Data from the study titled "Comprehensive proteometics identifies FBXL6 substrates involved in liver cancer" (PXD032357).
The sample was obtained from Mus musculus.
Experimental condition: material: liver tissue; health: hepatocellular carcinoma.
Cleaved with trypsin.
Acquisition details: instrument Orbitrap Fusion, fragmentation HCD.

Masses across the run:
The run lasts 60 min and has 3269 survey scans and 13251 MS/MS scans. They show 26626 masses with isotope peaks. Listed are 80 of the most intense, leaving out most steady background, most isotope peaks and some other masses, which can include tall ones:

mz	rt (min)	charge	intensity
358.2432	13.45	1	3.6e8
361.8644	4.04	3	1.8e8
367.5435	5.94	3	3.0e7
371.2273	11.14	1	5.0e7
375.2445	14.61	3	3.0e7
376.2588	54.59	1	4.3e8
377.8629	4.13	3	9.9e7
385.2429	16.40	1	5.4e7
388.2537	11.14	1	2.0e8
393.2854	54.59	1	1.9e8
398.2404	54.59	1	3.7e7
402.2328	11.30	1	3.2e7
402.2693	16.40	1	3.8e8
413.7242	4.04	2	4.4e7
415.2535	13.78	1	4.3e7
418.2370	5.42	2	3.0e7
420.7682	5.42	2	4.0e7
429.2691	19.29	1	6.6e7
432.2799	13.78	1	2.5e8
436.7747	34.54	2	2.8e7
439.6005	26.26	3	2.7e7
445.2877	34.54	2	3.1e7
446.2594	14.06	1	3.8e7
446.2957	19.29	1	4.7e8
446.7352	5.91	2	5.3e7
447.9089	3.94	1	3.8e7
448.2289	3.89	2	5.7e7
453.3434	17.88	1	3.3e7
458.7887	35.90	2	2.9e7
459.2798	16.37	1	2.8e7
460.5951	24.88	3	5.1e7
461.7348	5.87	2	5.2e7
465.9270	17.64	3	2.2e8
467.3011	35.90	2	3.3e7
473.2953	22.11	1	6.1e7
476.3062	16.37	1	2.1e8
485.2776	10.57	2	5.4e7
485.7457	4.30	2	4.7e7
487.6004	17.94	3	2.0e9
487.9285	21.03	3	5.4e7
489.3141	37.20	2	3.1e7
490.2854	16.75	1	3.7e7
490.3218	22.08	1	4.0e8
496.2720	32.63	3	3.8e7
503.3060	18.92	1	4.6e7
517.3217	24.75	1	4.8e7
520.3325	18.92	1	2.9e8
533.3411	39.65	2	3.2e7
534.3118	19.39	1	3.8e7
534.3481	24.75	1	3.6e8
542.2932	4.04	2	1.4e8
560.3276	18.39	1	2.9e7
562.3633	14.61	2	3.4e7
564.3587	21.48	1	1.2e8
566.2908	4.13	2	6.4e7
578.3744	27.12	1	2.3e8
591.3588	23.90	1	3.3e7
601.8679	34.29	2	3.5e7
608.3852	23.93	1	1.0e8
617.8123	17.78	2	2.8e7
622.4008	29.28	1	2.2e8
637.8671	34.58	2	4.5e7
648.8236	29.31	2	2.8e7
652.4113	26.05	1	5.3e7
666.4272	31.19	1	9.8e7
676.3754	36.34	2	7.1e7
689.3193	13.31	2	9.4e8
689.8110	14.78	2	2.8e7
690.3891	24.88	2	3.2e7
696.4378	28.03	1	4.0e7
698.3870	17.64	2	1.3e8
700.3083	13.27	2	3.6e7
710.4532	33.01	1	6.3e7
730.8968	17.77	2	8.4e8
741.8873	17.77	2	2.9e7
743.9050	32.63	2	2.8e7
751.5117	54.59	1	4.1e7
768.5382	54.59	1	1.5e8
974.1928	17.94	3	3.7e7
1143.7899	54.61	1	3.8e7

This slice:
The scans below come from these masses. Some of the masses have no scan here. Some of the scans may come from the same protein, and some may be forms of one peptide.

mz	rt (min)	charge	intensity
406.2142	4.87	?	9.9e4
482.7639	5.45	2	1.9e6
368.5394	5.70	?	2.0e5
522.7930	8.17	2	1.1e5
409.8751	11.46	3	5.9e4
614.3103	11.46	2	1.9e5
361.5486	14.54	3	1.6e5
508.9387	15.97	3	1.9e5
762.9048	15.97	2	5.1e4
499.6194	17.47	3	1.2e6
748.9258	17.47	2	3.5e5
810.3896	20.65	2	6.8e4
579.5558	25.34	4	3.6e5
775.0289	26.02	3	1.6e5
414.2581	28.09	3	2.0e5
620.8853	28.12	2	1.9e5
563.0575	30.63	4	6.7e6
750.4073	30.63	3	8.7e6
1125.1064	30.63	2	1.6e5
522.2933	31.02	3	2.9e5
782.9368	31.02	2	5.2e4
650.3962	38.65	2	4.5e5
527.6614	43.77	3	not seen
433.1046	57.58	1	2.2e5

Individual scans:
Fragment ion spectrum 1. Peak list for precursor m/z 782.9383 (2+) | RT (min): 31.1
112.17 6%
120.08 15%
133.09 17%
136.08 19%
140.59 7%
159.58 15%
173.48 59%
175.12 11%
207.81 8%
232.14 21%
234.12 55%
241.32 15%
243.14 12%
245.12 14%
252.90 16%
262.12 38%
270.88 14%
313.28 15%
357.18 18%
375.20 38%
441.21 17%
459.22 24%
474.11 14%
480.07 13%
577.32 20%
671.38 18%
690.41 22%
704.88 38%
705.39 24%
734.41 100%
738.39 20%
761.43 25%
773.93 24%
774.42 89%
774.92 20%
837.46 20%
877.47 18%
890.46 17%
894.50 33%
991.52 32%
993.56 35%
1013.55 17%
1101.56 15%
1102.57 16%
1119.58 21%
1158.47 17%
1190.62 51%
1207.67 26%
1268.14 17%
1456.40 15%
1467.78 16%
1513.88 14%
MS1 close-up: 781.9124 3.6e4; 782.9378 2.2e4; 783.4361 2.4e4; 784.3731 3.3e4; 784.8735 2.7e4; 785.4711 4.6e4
Rank 1: PPYTIVYFPVRGR
Est. probability: 0.98
Fragment annotation:
imm F 120.08
imm Y 136.08
y1+ 175.12
y2+ 232.14
b4-H2O+ 441.21
b4+ 459.22
b6+ 671.38
y12++ 734.41
prec-H2O++ 773.93
prec-NH3++ 774.42
y7-NH3+ 877.47
y7+ 894.50
y8+ 993.56
y10+ 1207.67

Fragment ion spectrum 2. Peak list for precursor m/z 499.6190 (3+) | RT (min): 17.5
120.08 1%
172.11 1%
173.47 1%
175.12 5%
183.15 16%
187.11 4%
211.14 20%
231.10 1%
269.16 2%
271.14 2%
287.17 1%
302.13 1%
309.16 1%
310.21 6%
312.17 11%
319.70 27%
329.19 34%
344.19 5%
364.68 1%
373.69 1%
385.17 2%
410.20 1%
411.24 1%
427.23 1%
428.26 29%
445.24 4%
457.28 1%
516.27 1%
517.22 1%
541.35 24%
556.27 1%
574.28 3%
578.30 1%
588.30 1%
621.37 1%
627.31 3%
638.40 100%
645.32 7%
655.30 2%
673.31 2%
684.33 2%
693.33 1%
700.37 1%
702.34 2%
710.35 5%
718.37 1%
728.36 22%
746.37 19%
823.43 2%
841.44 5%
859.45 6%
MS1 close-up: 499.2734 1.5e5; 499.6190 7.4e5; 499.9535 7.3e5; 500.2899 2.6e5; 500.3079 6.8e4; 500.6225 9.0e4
Rank 1: TK[+114.0429]TEATIPLVPGR
Est. probability: 0.99
Fragment annotation:
y1+ 175.12
internal-IP-CO 183.15
internal-IP 211.14
internal-TE 231.10
internal-TEA 302.13
internal-PLV 310.21
y3-NH3+ 312.17
y6++ 319.70
y3+ 329.19
b2+ 344.19
b6-H2O++ 364.68
b6++ 373.69
y4-NH3+ 411.24
b3-H2O+ 427.23
y4+ 428.26
b3+ 445.24
y5+ 541.35
b4-H2O+ 556.27
b4+ 574.28
y6-NH3+ 621.37
b5-H2O+ 627.31
y6+ 638.40
b5+ 645.32
a6+ 718.37
b6-H2O+ 728.36
b6+ 746.37
b7-H2O+ 841.44
b7+ 859.45

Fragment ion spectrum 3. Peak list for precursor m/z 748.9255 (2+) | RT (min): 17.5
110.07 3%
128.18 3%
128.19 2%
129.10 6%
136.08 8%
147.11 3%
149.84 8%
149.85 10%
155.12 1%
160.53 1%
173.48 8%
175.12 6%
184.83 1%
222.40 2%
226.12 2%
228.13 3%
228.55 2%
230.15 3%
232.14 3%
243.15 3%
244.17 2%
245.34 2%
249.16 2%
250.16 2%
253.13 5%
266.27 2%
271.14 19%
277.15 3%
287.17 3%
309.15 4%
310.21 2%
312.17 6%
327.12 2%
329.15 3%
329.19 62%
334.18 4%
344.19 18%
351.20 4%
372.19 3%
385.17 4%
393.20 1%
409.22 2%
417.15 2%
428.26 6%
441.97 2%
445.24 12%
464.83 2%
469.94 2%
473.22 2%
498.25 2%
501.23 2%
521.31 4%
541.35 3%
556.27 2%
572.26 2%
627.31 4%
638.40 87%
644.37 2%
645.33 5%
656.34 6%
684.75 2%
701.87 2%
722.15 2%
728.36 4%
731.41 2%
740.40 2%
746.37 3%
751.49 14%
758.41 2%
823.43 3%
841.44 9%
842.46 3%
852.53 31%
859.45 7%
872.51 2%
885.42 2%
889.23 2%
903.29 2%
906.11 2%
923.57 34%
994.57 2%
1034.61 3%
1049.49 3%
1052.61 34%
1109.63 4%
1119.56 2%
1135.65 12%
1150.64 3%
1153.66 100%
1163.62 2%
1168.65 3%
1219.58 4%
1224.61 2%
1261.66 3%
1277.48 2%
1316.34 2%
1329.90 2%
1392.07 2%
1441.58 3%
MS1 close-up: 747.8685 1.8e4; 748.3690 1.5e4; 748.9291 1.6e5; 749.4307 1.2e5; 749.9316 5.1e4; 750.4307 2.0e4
The same neutral mass as scan 2, in a different charge state and at about the same time. Shared peaks include that scan's b3+, b6+, b7+, y1+, y3+, y4+, y5+ and y6+.
Rank 1: TK[+114.0429]TEATIPLVPGR
Est. probability: 0.99
Fragment annotation:
y1+ 175.12
y2+ 232.14
internal-PLV 310.21
y3-NH3+ 312.17
y3+ 329.19
b2+ 344.19
y4+ 428.26
b3+ 445.24
y5+ 541.35
b4-H2O+ 556.27
b5-H2O+ 627.31
y6+ 638.40
b6-H2O+ 728.36
b6+ 746.37
y7+ 751.49
b7-H2O+ 841.44
y8+ 852.53
b7+ 859.45
y9+ 923.57
y10-H2O+ 1034.61
y10+ 1052.61
y11-H2O+ 1135.65
b10-H2O+ 1150.64
y11+ 1153.66
b10+ 1168.65

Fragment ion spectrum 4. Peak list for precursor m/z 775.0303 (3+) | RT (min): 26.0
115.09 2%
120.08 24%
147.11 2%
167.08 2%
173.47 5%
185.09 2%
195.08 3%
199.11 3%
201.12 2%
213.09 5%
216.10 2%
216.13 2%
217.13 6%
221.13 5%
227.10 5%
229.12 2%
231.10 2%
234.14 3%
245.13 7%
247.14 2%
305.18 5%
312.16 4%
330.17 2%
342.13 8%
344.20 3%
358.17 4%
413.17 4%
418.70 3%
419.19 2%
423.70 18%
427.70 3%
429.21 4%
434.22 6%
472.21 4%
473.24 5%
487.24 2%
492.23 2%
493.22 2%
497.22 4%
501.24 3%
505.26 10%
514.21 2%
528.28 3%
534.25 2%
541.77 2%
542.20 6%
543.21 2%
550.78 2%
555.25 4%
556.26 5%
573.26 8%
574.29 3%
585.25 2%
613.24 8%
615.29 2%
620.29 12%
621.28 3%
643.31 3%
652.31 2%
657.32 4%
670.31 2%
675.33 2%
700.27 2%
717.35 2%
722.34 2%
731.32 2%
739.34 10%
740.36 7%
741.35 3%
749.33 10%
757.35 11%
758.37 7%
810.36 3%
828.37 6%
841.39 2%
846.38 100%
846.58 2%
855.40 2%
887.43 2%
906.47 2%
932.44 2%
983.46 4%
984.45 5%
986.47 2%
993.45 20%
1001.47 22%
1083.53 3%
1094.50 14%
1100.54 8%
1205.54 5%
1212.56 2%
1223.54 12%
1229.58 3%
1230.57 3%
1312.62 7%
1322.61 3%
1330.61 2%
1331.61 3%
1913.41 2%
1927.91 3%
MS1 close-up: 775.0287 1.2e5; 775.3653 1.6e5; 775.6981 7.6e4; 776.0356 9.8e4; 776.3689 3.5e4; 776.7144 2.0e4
Rank 1: DK[+114.0429]NTPSPFVETFPEDAEASK
Est. probability: 0.99
Fragment annotation:
imm F 120.08
y1+ 147.11
internal-PS-H2O 167.08
internal-PS 185.09
internal-TP 199.11
internal-VE-CO 201.12
internal-ET-H2O 213.09
internal-NT 216.10
y2-H2O+ 216.13
internal-PF-CO 217.13
internal-PE 227.10
internal-VE 229.12
internal-ET 231.10
y2+ 234.14
internal-PF 245.13
internal-FV 247.14
y3+ 305.18
a2+ 330.17
internal-PED 342.13
internal-PFV 344.20
b2+ 358.17
internal-PEDA 413.17
b7-H2O++ 418.70
b7-NH3++ 419.19
y8++ 423.70
b7++ 427.70
internal-PSPF 429.21
y4+ 434.22
b3+ 472.21
internal-PFVE 473.24
y5-H2O+ 487.24
b8-H2O++ 492.23
y9++ 497.22
b8++ 501.24
y5+ 505.26
internal-PSPFV 528.28
b9-H2O++ 541.77
b9++ 550.78
b4-H2O+ 555.25
b4+ 573.26
internal-PFVET 574.29
internal-PEDAEA 613.24
b10++ 615.29
y6+ 620.29
b5-H2O+ 652.31
internal-PSPFVE 657.32
b5+ 670.31
y7-H2O+ 731.32
b12++ 739.34
y7+ 749.33
b6+ 757.35
y8-H2O+ 828.37
y8+ 846.38
y18++ 983.46
b8-NH3+ 984.45
y9+ 993.45
b8+ 1001.47
y10+ 1094.50
b9+ 1100.54
y11-H2O+ 1205.54
b10-NH3+ 1212.56
y11+ 1223.54
b10+ 1229.58
b11-H2O+ 1312.62
y12+ 1322.61
b11+ 1330.61
b11+ M+1 1331.61

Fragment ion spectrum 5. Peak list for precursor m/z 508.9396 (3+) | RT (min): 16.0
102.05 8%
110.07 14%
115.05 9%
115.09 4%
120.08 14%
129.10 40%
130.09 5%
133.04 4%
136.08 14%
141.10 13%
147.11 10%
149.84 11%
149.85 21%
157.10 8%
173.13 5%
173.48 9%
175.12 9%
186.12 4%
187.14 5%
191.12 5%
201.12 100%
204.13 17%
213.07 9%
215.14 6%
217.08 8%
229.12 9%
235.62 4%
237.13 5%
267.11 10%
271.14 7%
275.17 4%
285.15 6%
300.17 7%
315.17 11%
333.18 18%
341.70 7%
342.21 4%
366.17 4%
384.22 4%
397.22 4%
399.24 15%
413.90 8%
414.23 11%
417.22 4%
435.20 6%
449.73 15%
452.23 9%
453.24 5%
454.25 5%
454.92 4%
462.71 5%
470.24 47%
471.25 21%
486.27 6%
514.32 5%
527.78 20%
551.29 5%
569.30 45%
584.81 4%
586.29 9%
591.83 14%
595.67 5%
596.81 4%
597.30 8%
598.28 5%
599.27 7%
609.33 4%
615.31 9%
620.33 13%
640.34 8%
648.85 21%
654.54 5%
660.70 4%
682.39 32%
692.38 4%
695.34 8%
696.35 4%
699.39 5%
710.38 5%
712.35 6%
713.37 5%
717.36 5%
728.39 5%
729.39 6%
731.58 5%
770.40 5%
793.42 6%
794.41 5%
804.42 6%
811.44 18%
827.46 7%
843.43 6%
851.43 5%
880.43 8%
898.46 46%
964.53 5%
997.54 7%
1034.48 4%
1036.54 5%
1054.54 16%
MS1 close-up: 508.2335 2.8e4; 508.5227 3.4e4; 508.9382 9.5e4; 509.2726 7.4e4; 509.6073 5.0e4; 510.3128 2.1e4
Rank 1: DIK[+114.0429]GVSEIVHEGK
Est. probability: 0.99
Fragment annotation:
imm E 102.05
imm H 110.07
y1-H2O+ 129.10
y1-NH3+ 130.09
y1+ 147.11
internal-GV 157.10
y2-H2O+ 186.12
a2+ 201.12
y2+ 204.13
internal-SE 217.08
b2+ 229.12
y4++ 235.62
internal-HE 267.11
y5++ 285.15
internal-K[+114.0429]G 300.17
y3-H2O+ 315.17
y3+ 333.18
y6++ 341.70
y7-H2O++ 397.22
internal-K[+114.0429]GV 399.24
y8++ 449.73
y4-H2O+ 452.23
b3-H2O+ 453.24
y4+ 470.24
b3+ 471.25
internal-K[+114.0429]GVS 486.27
y10++ 527.78
y5-H2O+ 551.29
y5+ 569.30
b5-H2O+ 609.33
y11-NH3++ 640.34
y11++ 648.85
y6+ 682.39
y7-H2O+ 793.42
y7-NH3+ 794.41
y7+ 811.44
b7+ 843.43
y8+ 898.46
y9+ 997.54
y10-H2O+ 1036.54
y10+ 1054.54

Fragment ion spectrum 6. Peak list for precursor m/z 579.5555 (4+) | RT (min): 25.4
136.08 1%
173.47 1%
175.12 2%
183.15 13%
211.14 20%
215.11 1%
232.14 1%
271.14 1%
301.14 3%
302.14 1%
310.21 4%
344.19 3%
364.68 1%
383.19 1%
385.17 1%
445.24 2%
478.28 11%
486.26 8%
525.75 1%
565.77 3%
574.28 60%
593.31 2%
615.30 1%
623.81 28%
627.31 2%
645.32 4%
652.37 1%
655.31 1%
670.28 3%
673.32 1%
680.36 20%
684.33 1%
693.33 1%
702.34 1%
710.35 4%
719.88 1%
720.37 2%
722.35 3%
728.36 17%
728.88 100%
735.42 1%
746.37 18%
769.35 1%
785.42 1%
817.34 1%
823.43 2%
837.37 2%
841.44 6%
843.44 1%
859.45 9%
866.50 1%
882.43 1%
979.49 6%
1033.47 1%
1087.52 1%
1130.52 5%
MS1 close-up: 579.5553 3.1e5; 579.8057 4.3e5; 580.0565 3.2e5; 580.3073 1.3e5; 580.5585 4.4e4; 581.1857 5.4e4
Relative to scan 3, this peptide measures about 818.36 Da heavier. Shared peaks include that scan's b2+, b3+, b6+, b7+, y1+ and y2+.
Rank 1: TK[+114.0429]TEATIPLVPGRDEDFVGR
Est. probability: 0.99
Fragment annotation:
y1+ 175.12
internal-IP-CO 183.15
internal-IP 211.14
y2-NH3+ 215.11
y2+ 232.14
internal-PLV 310.21
b2+ 344.19
b6-H2O++ 364.68
y10+++ 383.19
b3+ 445.24
y4+ 478.28
y13+++ 486.26
y9++ 525.75
y10-NH3++ 565.77
b4+ 574.28
y5+ 593.31
y11-NH3++ 615.30
y11++ 623.81
b5-H2O+ 627.31
b5+ 645.32
internal-PGRDED 670.28
y12++ 680.36
y13-H2O++ 719.88
y13-NH3++ 720.37
y6+ 722.35
b6-H2O+ 728.36
y13++ 728.88
b6+ 746.37
y14++ 785.42
y7+ 837.37
b7-H2O+ 841.44
b7+ 859.45
y9-NH3+ 1033.47
y10-NH3+ 1130.52

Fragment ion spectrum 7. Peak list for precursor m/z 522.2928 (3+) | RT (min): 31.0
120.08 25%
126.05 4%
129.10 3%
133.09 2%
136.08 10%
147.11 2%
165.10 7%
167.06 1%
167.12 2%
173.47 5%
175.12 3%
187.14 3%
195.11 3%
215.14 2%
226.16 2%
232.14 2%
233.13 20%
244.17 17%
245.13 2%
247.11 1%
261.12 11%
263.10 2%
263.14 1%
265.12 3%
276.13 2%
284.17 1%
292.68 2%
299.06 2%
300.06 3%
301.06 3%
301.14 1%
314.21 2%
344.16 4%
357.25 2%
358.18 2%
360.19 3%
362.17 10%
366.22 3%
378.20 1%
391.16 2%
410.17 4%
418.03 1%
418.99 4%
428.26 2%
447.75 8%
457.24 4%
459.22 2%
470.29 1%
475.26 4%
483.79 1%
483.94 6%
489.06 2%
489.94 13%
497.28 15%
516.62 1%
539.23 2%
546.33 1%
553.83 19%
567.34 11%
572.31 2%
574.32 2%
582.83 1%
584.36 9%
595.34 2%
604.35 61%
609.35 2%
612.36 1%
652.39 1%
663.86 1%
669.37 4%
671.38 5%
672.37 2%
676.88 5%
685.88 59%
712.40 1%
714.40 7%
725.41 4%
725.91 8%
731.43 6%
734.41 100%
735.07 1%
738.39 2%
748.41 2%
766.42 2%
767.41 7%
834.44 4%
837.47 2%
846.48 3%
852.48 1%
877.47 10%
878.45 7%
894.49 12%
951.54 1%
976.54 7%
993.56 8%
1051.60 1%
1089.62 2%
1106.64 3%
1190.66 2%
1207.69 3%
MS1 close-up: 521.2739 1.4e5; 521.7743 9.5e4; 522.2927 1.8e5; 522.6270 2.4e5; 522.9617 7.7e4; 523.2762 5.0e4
Same neutral mass as scan 1, in a different charge state and at about the same time. The peaks in common include that scan's b4+, b6+, y1+, y2+, y7+, y8+, y10+ and y12++.
Rank 1: PPYTIVYFPVRGR
Est. probability: 0.99
Fragment annotation:
imm F 120.08
imm Y 136.08
a2+ 167.12
y1+ 175.12
internal-TI-CO 187.14
b2+ 195.11
internal-TI 215.14
y2+ 232.14
internal-PY-CO 233.13
internal-FP 245.13
internal-YT-H2O 247.11
internal-PY 261.12
internal-VY 263.14
internal-YT 265.12
y5-NH3++ 284.17
y5++ 292.68
internal-TIV 314.21
internal-PYT-H2O 344.16
b3+ 358.18
internal-YTI-H2O 360.19
internal-PYT 362.17
y6++ 366.22
internal-YTI 378.20
y7++ 447.75
b4+ 459.22
y4-NH3+ 470.29
y12+++ 489.94
y8++ 497.28
prec-NH3+++ 516.62
y9++ 553.83
y5-NH3+ 567.34
b5+ 572.31
internal-PYTIV 574.32
y5+ 584.36
y10-H2O++ 595.34
y10++ 604.35
b6+ 671.38
y11-H2O++ 676.88
y11++ 685.88
y6-NH3+ 714.40
y12-H2O++ 725.41
y6+ 731.43
y12++ 734.41
b7+ 834.44
y7-NH3+ 877.47
y7+ 894.49
y8-NH3+ 976.54
y8+ 993.56
y9-NH3+ 1089.62
y9+ 1106.64
y10-NH3+ 1190.66
y10+ 1207.69

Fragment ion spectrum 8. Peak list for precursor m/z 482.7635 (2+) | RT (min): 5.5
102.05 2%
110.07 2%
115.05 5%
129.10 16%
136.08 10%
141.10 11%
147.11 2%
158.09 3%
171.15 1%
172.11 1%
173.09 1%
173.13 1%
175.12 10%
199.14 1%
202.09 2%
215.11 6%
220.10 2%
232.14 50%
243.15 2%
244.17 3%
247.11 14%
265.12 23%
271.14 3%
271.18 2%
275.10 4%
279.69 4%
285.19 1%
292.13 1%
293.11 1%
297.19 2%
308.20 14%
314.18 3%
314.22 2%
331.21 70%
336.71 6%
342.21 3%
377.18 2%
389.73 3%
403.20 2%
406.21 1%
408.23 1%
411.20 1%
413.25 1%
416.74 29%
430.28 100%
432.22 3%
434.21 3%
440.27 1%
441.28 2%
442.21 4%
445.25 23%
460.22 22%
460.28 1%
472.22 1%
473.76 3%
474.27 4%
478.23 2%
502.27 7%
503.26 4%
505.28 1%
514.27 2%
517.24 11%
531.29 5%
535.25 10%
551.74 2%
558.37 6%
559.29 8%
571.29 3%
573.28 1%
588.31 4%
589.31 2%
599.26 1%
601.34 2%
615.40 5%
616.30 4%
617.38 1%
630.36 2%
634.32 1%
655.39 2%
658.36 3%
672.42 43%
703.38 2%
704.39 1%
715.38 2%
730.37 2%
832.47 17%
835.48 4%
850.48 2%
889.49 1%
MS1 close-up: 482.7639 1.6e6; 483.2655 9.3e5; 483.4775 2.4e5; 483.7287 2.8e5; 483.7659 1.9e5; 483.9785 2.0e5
Rank 1: EYK[+114.0429]VVGR
Est. probability: 0.99
Fragment annotation:
a1+ 102.05
imm Y 136.08
y1-NH3+ 158.09
internal-VV-CO 171.15
y1+ 175.12
internal-VV 199.14
y2-NH3+ 215.11
y2+ 232.14
a2+ 265.12
b2-H2O+ 275.10
b2+ 293.11
y3-NH3+ 314.18
internal-K[+114.0429]V-CO 314.22
y3+ 331.21
y5++ 336.71
internal-K[+114.0429]V 342.21
internal-YK[+114.0429] 406.21
y4-NH3+ 413.25
y4+ 430.28
internal-K[+114.0429]VV 441.28
prec-H2O++ 473.76
prec-H2O++ M+1 474.27
b3-H2O+ 517.24
b3+ 535.25
b4+ 634.32
y5-NH3+ 655.39
y5+ 672.42
b5-H2O+ 715.38
y6+ 835.48

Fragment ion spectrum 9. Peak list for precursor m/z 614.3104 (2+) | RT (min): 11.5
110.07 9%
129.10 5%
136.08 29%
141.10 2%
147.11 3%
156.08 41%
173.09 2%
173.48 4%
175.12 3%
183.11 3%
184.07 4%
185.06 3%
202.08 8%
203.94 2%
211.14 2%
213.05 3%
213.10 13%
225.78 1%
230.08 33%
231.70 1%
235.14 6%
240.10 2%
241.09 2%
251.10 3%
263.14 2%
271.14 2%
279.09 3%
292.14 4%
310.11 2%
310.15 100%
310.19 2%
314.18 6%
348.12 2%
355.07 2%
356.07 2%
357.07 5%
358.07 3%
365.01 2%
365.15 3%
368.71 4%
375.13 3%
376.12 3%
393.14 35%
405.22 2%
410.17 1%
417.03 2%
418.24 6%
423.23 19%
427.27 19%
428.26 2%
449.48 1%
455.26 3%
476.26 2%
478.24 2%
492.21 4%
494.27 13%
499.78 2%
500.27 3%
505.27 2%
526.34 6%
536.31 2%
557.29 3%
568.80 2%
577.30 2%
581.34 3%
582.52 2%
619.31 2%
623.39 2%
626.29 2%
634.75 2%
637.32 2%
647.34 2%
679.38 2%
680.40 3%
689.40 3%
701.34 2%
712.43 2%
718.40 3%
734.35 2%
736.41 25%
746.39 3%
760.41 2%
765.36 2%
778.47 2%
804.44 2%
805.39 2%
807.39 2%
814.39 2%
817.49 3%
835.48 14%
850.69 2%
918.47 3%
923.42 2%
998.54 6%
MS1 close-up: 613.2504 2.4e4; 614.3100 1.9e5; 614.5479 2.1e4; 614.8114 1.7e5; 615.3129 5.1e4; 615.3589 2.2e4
Rank 1: NDYVK[+114.0429]ALPGH
Est. probability: 0.99
Fragment annotation:
imm H 110.07
imm Y 136.08
y1+ 156.08
a2+ 202.08
internal-LP 211.14
b2-NH3+ 213.05
y2+ 213.10
b2+ 230.08
internal-YV-CO 235.14
internal-YV 263.14
y3-H2O+ 292.14
y3+ 310.15
internal-K[+114.0429]A 314.18
a3+ 365.15
y6++ 368.71
b3-H2O+ 375.13
b3-NH3+ 376.12
b3+ 393.14
y7++ 418.24
y4+ 423.23
internal-K[+114.0429]AL 427.27
b4+ 492.21
y5+ 494.27
y8++ 499.78
internal-YVK[+114.0429] 505.27
internal-VK[+114.0429]AL 526.34
y9++ 557.29
b5+ 734.35
y6+ 736.41
b6+ 805.39
y7+ 835.48
b7+ 918.47
y8+ 998.54

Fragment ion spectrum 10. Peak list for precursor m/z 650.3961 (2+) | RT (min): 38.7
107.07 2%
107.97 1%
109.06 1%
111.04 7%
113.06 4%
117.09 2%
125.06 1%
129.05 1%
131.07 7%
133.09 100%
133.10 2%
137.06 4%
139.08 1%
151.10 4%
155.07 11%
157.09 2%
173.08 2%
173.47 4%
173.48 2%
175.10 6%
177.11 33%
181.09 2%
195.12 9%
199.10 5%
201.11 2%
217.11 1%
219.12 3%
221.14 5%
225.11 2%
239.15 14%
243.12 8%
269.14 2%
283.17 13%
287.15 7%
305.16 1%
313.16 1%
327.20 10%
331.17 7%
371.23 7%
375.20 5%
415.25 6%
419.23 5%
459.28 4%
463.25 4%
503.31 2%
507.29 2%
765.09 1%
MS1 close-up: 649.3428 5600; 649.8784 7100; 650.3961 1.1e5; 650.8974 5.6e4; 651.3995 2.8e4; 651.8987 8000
Rank 1: unassigned

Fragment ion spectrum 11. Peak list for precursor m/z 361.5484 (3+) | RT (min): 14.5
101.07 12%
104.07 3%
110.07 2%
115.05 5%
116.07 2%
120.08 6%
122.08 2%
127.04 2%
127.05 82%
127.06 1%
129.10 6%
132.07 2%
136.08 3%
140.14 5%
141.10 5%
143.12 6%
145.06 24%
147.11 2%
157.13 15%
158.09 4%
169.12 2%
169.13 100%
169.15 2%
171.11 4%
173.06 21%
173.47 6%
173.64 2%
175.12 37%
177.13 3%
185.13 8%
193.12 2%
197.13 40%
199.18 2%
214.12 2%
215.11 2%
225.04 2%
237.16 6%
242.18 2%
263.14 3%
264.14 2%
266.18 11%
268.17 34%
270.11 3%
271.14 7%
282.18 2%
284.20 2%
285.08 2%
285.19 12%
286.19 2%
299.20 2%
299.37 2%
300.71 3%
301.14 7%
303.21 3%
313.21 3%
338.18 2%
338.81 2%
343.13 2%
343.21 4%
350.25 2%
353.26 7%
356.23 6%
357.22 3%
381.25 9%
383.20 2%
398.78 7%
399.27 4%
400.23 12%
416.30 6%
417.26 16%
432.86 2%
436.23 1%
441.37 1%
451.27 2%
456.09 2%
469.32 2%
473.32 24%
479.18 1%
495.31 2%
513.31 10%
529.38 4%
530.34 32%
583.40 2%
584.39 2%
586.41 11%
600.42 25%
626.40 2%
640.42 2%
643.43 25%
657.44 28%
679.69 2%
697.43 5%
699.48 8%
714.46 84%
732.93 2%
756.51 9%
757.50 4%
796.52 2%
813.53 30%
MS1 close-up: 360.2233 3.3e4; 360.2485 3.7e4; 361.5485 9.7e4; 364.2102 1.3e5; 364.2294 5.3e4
Rank 1: GDPVAILK[+114.0429]R
Est. probability: 0.99
Fragment annotation:
a2+ 145.06
y1-NH3+ 158.09
b2+ 173.06
y1+ 175.12
internal-PVA 268.17
b3+ 270.11
internal-VAI 284.20
internal-PVAI 381.25
y2-NH3+ 400.23
y2+ 417.26
internal-ILK[+114.0429] 469.32
y8++ 513.31
y3+ 530.34
y4-NH3+ 626.40
y4+ 643.43
y5-NH3+ 697.43
y5+ 714.46
y6+ 813.53

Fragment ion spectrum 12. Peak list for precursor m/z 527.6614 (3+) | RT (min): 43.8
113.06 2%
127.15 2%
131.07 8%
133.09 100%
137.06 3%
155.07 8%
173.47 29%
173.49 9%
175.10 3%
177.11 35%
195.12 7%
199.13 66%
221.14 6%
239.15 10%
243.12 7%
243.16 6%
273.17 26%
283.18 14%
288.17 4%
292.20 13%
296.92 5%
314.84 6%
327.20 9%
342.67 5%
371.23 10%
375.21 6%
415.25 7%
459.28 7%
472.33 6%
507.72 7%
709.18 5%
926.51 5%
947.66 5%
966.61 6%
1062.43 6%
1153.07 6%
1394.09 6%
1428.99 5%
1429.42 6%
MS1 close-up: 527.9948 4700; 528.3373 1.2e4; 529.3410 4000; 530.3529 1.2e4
Rank 1: no peptide assigned

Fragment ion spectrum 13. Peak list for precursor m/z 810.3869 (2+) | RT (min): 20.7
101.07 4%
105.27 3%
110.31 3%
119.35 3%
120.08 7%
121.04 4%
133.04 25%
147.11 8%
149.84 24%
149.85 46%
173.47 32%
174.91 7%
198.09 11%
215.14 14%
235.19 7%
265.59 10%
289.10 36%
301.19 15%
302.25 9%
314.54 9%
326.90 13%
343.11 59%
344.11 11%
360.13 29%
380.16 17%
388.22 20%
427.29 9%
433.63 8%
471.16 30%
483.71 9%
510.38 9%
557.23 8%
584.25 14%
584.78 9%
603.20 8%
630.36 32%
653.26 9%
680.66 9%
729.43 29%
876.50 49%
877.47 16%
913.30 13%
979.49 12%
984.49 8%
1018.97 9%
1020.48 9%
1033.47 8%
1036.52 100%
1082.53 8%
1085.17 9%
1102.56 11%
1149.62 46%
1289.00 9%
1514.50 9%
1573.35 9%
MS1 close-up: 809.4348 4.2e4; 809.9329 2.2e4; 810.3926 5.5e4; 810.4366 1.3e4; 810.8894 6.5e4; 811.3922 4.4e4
Rank 1: [-17.0265]-QAC[+57.0215]QIC[+57.0215]FVK[+114.0429]SGPK
Est. probability: 0.99
Fragment annotation:
imm Q 101.07
imm F 120.08
imm C(cam) 133.04
y1+ 147.11
internal-C[+57.0215]Q 289.10
y3+ 301.19
b3+ 343.11
internal-AC[+57.0215]Q 360.13
y4+ 388.22
b4+ 471.16
b5+ 584.25
y5+ 630.36
y6+ 729.43
y7+ 876.50
y8+ 1036.52
y9+ 1149.62

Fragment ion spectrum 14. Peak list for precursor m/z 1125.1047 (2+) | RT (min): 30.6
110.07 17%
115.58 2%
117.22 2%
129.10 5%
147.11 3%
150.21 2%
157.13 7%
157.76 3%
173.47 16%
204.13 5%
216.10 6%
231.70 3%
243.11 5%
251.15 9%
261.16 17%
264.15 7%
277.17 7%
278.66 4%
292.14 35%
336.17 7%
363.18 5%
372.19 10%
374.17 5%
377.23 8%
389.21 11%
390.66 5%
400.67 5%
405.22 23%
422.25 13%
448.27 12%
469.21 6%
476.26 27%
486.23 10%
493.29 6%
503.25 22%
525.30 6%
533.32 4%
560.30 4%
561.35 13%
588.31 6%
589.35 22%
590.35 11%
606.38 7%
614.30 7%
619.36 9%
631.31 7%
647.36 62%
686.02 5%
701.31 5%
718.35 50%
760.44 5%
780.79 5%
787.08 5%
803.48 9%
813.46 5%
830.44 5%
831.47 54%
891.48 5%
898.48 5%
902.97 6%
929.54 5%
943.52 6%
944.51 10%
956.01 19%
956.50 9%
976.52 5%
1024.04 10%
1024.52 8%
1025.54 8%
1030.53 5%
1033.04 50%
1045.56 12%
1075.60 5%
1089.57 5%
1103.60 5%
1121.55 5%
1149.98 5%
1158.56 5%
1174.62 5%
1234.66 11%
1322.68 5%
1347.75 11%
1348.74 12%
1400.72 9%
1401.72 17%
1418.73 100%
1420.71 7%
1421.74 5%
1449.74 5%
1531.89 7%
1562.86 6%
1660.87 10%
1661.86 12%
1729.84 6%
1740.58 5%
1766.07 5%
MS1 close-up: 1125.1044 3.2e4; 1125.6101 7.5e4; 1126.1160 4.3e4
Rank 1: ALPGHLK[+114.0429]PFETLLSQNQGGK
Est. probability: 0.99
Fragment annotation:
imm H 110.07
y1-H2O+ 129.10
y1+ 147.11
a2+ 157.13
y2+ 204.13
internal-SQ 216.10
internal-QN 243.11
internal-HL 251.15
y3+ 261.16
internal-PGH 292.14
y4-NH3+ 372.19
y4+ 389.21
internal-LPGH 405.22
a5+ 448.27
b5+ 476.26
y5-NH3+ 486.23
internal-HLK[+114.0429] 493.29
y5+ 503.25
a6+ 561.35
b6+ 589.35
y6-NH3+ 614.30
y6+ 631.31
internal-PGHLK[+114.0429] 647.36
y7-NH3+ 701.31
y7+ 718.35
b7-H2O+ 813.46
b7+ 831.47
y9+ 944.51
y16++ 956.01
y18-H2O++ 1024.04
y18-NH3++ 1024.52
y18++ 1033.04
y10+ 1045.56
b9+ 1075.60
y19++ 1089.57
y11+ 1174.62
y13-H2O+ 1400.72
y13-NH3+ 1401.72
y13+ 1418.73
b13+ 1531.89
y14+ 1660.87

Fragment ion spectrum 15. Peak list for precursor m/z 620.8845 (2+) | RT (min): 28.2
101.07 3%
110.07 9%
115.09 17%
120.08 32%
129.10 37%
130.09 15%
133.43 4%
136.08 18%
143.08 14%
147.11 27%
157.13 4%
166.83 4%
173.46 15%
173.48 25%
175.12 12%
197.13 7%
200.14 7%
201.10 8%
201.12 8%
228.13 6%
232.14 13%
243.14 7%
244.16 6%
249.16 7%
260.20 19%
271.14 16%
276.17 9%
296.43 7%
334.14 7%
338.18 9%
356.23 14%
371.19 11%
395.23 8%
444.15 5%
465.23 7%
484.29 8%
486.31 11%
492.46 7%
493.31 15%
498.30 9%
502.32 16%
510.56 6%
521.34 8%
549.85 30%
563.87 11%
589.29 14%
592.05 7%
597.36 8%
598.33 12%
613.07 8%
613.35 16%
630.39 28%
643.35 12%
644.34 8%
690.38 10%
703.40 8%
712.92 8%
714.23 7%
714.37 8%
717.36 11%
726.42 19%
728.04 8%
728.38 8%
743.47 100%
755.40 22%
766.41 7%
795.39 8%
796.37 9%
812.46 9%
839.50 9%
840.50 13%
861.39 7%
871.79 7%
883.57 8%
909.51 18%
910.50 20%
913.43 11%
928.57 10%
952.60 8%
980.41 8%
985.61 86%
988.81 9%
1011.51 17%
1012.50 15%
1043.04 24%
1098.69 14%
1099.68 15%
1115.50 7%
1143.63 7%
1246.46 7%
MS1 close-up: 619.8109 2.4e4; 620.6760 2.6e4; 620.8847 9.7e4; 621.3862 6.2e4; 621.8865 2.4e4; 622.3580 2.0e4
Rank 1: AAIK[+114.0429]LQELLK
Est. probability: 0.99
Fragment annotation:
imm Q 101.07
a2+ 115.09
y1-H2O+ 129.10
y1-NH3+ 130.09
b2+ 143.08
y1+ 147.11
y2+ 260.20
internal-LQE 371.19
y7-H2O++ 484.29
y7++ 493.31
b4+ 498.30
y4+ 502.32
y8++ 549.85
y5-NH3+ 613.35
y5+ 630.39
y6+ 743.47
y7+ 985.61
y8+ 1098.69
y8+ M+1 1099.68

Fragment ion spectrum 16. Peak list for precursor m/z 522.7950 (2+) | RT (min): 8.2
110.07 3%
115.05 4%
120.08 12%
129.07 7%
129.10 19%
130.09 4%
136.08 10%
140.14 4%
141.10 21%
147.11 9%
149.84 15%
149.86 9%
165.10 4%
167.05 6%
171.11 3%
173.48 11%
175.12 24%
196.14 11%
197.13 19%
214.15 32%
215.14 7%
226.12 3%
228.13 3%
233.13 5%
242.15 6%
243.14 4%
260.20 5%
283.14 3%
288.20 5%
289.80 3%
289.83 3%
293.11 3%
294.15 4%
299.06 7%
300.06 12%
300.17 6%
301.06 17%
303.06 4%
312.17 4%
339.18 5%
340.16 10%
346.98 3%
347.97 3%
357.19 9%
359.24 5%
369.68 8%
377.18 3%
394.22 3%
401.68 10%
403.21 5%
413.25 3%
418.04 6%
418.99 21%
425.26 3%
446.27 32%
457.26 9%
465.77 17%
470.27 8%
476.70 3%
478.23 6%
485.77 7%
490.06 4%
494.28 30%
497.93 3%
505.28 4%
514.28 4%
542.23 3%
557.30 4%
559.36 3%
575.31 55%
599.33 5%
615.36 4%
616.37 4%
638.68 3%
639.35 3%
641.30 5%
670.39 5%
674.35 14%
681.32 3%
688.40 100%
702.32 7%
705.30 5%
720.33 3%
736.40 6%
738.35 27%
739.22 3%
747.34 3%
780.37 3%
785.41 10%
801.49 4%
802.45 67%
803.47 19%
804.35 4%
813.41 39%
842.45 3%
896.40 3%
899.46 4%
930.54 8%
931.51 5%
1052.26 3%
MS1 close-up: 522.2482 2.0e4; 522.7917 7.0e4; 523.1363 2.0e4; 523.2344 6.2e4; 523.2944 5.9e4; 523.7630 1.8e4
Rank 1: K[+114.0429]NLESALR
Est. probability: 0.99
Fragment annotation:
y1+ 175.12
y2+ 288.20
b2-H2O+ 339.18
b2-NH3+ 340.16
b2+ 357.19
y3+ 359.24
y4+ 446.27
b3+ 470.27
prec-NH3++ 514.28
y5-H2O+ 557.30
y5+ 575.31
y6-H2O+ 670.39
y6+ 688.40
y7-NH3+ 785.41

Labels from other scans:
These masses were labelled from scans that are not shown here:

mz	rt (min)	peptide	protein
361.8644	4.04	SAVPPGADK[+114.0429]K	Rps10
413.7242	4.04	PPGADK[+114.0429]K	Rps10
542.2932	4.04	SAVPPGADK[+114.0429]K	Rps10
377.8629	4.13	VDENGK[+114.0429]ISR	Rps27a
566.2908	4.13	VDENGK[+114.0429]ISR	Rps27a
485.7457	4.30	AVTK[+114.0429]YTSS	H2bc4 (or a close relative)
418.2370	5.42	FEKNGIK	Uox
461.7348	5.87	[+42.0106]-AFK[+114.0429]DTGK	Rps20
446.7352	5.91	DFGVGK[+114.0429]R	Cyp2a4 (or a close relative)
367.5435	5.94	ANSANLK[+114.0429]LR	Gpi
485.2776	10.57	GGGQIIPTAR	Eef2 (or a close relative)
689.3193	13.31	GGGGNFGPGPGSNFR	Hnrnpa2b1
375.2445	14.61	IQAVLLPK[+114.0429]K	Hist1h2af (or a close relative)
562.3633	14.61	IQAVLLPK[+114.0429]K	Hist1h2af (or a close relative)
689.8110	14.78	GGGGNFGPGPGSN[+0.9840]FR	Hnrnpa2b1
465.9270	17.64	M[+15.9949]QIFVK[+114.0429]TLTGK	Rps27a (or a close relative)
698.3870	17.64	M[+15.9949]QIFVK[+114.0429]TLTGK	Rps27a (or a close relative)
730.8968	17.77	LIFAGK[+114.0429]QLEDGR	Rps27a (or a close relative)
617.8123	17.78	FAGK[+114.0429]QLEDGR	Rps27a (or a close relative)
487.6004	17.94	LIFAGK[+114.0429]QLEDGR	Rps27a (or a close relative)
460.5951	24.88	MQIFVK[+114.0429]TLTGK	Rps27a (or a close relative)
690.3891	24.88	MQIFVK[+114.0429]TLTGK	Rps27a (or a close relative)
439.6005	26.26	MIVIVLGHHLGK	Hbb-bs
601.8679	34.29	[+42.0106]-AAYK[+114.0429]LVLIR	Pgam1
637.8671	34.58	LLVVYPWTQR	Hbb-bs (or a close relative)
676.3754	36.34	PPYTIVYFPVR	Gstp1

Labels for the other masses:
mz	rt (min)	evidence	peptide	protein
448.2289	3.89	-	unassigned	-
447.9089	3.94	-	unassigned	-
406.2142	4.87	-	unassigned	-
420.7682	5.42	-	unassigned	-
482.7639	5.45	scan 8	EYK[+114.0429]VVGR	Rpl18a
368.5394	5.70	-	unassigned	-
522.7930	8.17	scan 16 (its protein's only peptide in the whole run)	K[+114.0429]NLESALR	Dync1h1 (rests on one peptide)
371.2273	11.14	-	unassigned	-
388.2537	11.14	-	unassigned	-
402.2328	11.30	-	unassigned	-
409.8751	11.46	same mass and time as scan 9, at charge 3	NDYVK[+114.0429]ALPGH	Gstp1 (or a close relative)
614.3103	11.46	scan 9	NDYVK[+114.0429]ALPGH	Gstp1 (or a close relative)
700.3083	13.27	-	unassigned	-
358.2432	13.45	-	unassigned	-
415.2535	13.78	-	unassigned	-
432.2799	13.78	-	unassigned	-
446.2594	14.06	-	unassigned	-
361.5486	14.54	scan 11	GDPVAILK[+114.0429]R	Rrbp1
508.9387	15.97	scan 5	DIK[+114.0429]GVSEIVHEGK	Fabp1
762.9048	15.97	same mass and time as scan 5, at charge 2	DIK[+114.0429]GVSEIVHEGK	Fabp1
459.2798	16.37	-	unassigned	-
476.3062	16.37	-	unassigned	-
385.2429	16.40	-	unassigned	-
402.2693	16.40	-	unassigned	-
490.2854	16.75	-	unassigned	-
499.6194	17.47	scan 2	TK[+114.0429]TEATIPLVPGR	Ndfip1
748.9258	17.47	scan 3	TK[+114.0429]TEATIPLVPGR	Ndfip1
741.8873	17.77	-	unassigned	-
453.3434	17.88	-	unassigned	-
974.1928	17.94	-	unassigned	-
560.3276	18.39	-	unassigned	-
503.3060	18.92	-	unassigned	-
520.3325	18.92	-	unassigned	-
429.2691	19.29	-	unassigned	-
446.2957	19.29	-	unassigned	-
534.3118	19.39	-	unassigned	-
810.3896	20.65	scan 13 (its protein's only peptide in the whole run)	[-17.0265]-QAC[+57.0215]QIC[+57.0215]FVK[+114.0429]SGPK	Zc3h7a (rests on one peptide)
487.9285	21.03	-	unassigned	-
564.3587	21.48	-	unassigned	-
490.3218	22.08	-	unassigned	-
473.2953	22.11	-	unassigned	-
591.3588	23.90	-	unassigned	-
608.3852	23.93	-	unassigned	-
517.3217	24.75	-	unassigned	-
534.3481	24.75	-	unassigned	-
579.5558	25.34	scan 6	TK[+114.0429]TEATIPLVPGRDEDFVGR	Ndfip1
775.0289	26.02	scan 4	DK[+114.0429]NTPSPFVETFPEDAEASK	Gclc
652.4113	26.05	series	probably a PEG-type polymer or detergent, one of a series 44.026 Da apart in neutral mass	-
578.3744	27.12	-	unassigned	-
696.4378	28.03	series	probably a PEG-type polymer or detergent, one of a series 44.026 Da apart in neutral mass	-
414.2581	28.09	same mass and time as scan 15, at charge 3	AAIK[+114.0429]LQELLK	Rrbp1
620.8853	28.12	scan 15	AAIK[+114.0429]LQELLK	Rrbp1
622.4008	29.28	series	probably a PEG-type polymer or detergent, one of a series 44.026 Da apart in neutral mass	-
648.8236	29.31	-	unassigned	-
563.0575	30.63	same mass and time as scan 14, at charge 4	ALPGHLK[+114.0429]PFETLLSQNQGGK	Gstp1 (or a close relative)
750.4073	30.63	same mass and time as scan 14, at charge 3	ALPGHLK[+114.0429]PFETLLSQNQGGK	Gstp1 (or a close relative)
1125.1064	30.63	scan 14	ALPGHLK[+114.0429]PFETLLSQNQGGK	Gstp1 (or a close relative)
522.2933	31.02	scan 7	PPYTIVYFPVRGR	Gstp1
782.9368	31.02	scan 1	PPYTIVYFPVRGR	Gstp1
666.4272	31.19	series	probably a PEG-type polymer or detergent, one of a series 44.026 Da apart in neutral mass	-
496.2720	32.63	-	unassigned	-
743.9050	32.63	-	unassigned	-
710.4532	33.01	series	probably a PEG-type polymer or detergent, one of a series 44.026 Da apart in neutral mass	-
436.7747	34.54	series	probably a PEG-type polymer or detergent, one of a series 44.026 Da apart in neutral mass	-
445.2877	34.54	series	probably a PEG-type polymer or detergent, one of a series 44.026 Da apart in neutral mass	-
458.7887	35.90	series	probably a PEG-type polymer or detergent, one of a series 44.026 Da apart in neutral mass	-
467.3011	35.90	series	probably a PEG-type polymer or detergent, one of a series 44.026 Da apart in neutral mass	-
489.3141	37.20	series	probably a PEG-type polymer or detergent, one of a series 44.026 Da apart in neutral mass	-
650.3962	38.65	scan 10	unassigned	-
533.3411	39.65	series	probably a PEG-type polymer or detergent, one of a series 44.026 Da apart in neutral mass	-
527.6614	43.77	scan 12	unassigned	-
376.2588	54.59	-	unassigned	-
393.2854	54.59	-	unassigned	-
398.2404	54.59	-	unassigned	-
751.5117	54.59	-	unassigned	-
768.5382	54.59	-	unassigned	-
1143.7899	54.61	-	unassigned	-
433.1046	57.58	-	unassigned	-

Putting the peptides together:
- Scans 1, 7, 9 and 14: 3 peptides of Glutathione S-transferase P 1 (Gstp1, P19157). These scans cover residues 2-14 and 117-141 of its 210 residues. 2 of the peptides could also come from a close relative.
- Scans 2, 3 and 6: 2 peptides of NEDD4 family-interacting protein 1 (Ndfip1, Q8R0W6). These scans cover residues 82-101 of its 221 residues.
- Scans 11 and 15: 2 peptides of Ribosome-binding protein 1 (Rrbp1, Q99PL5). These scans cover residues 895-903 and 1561-1570 of its 1605 residues.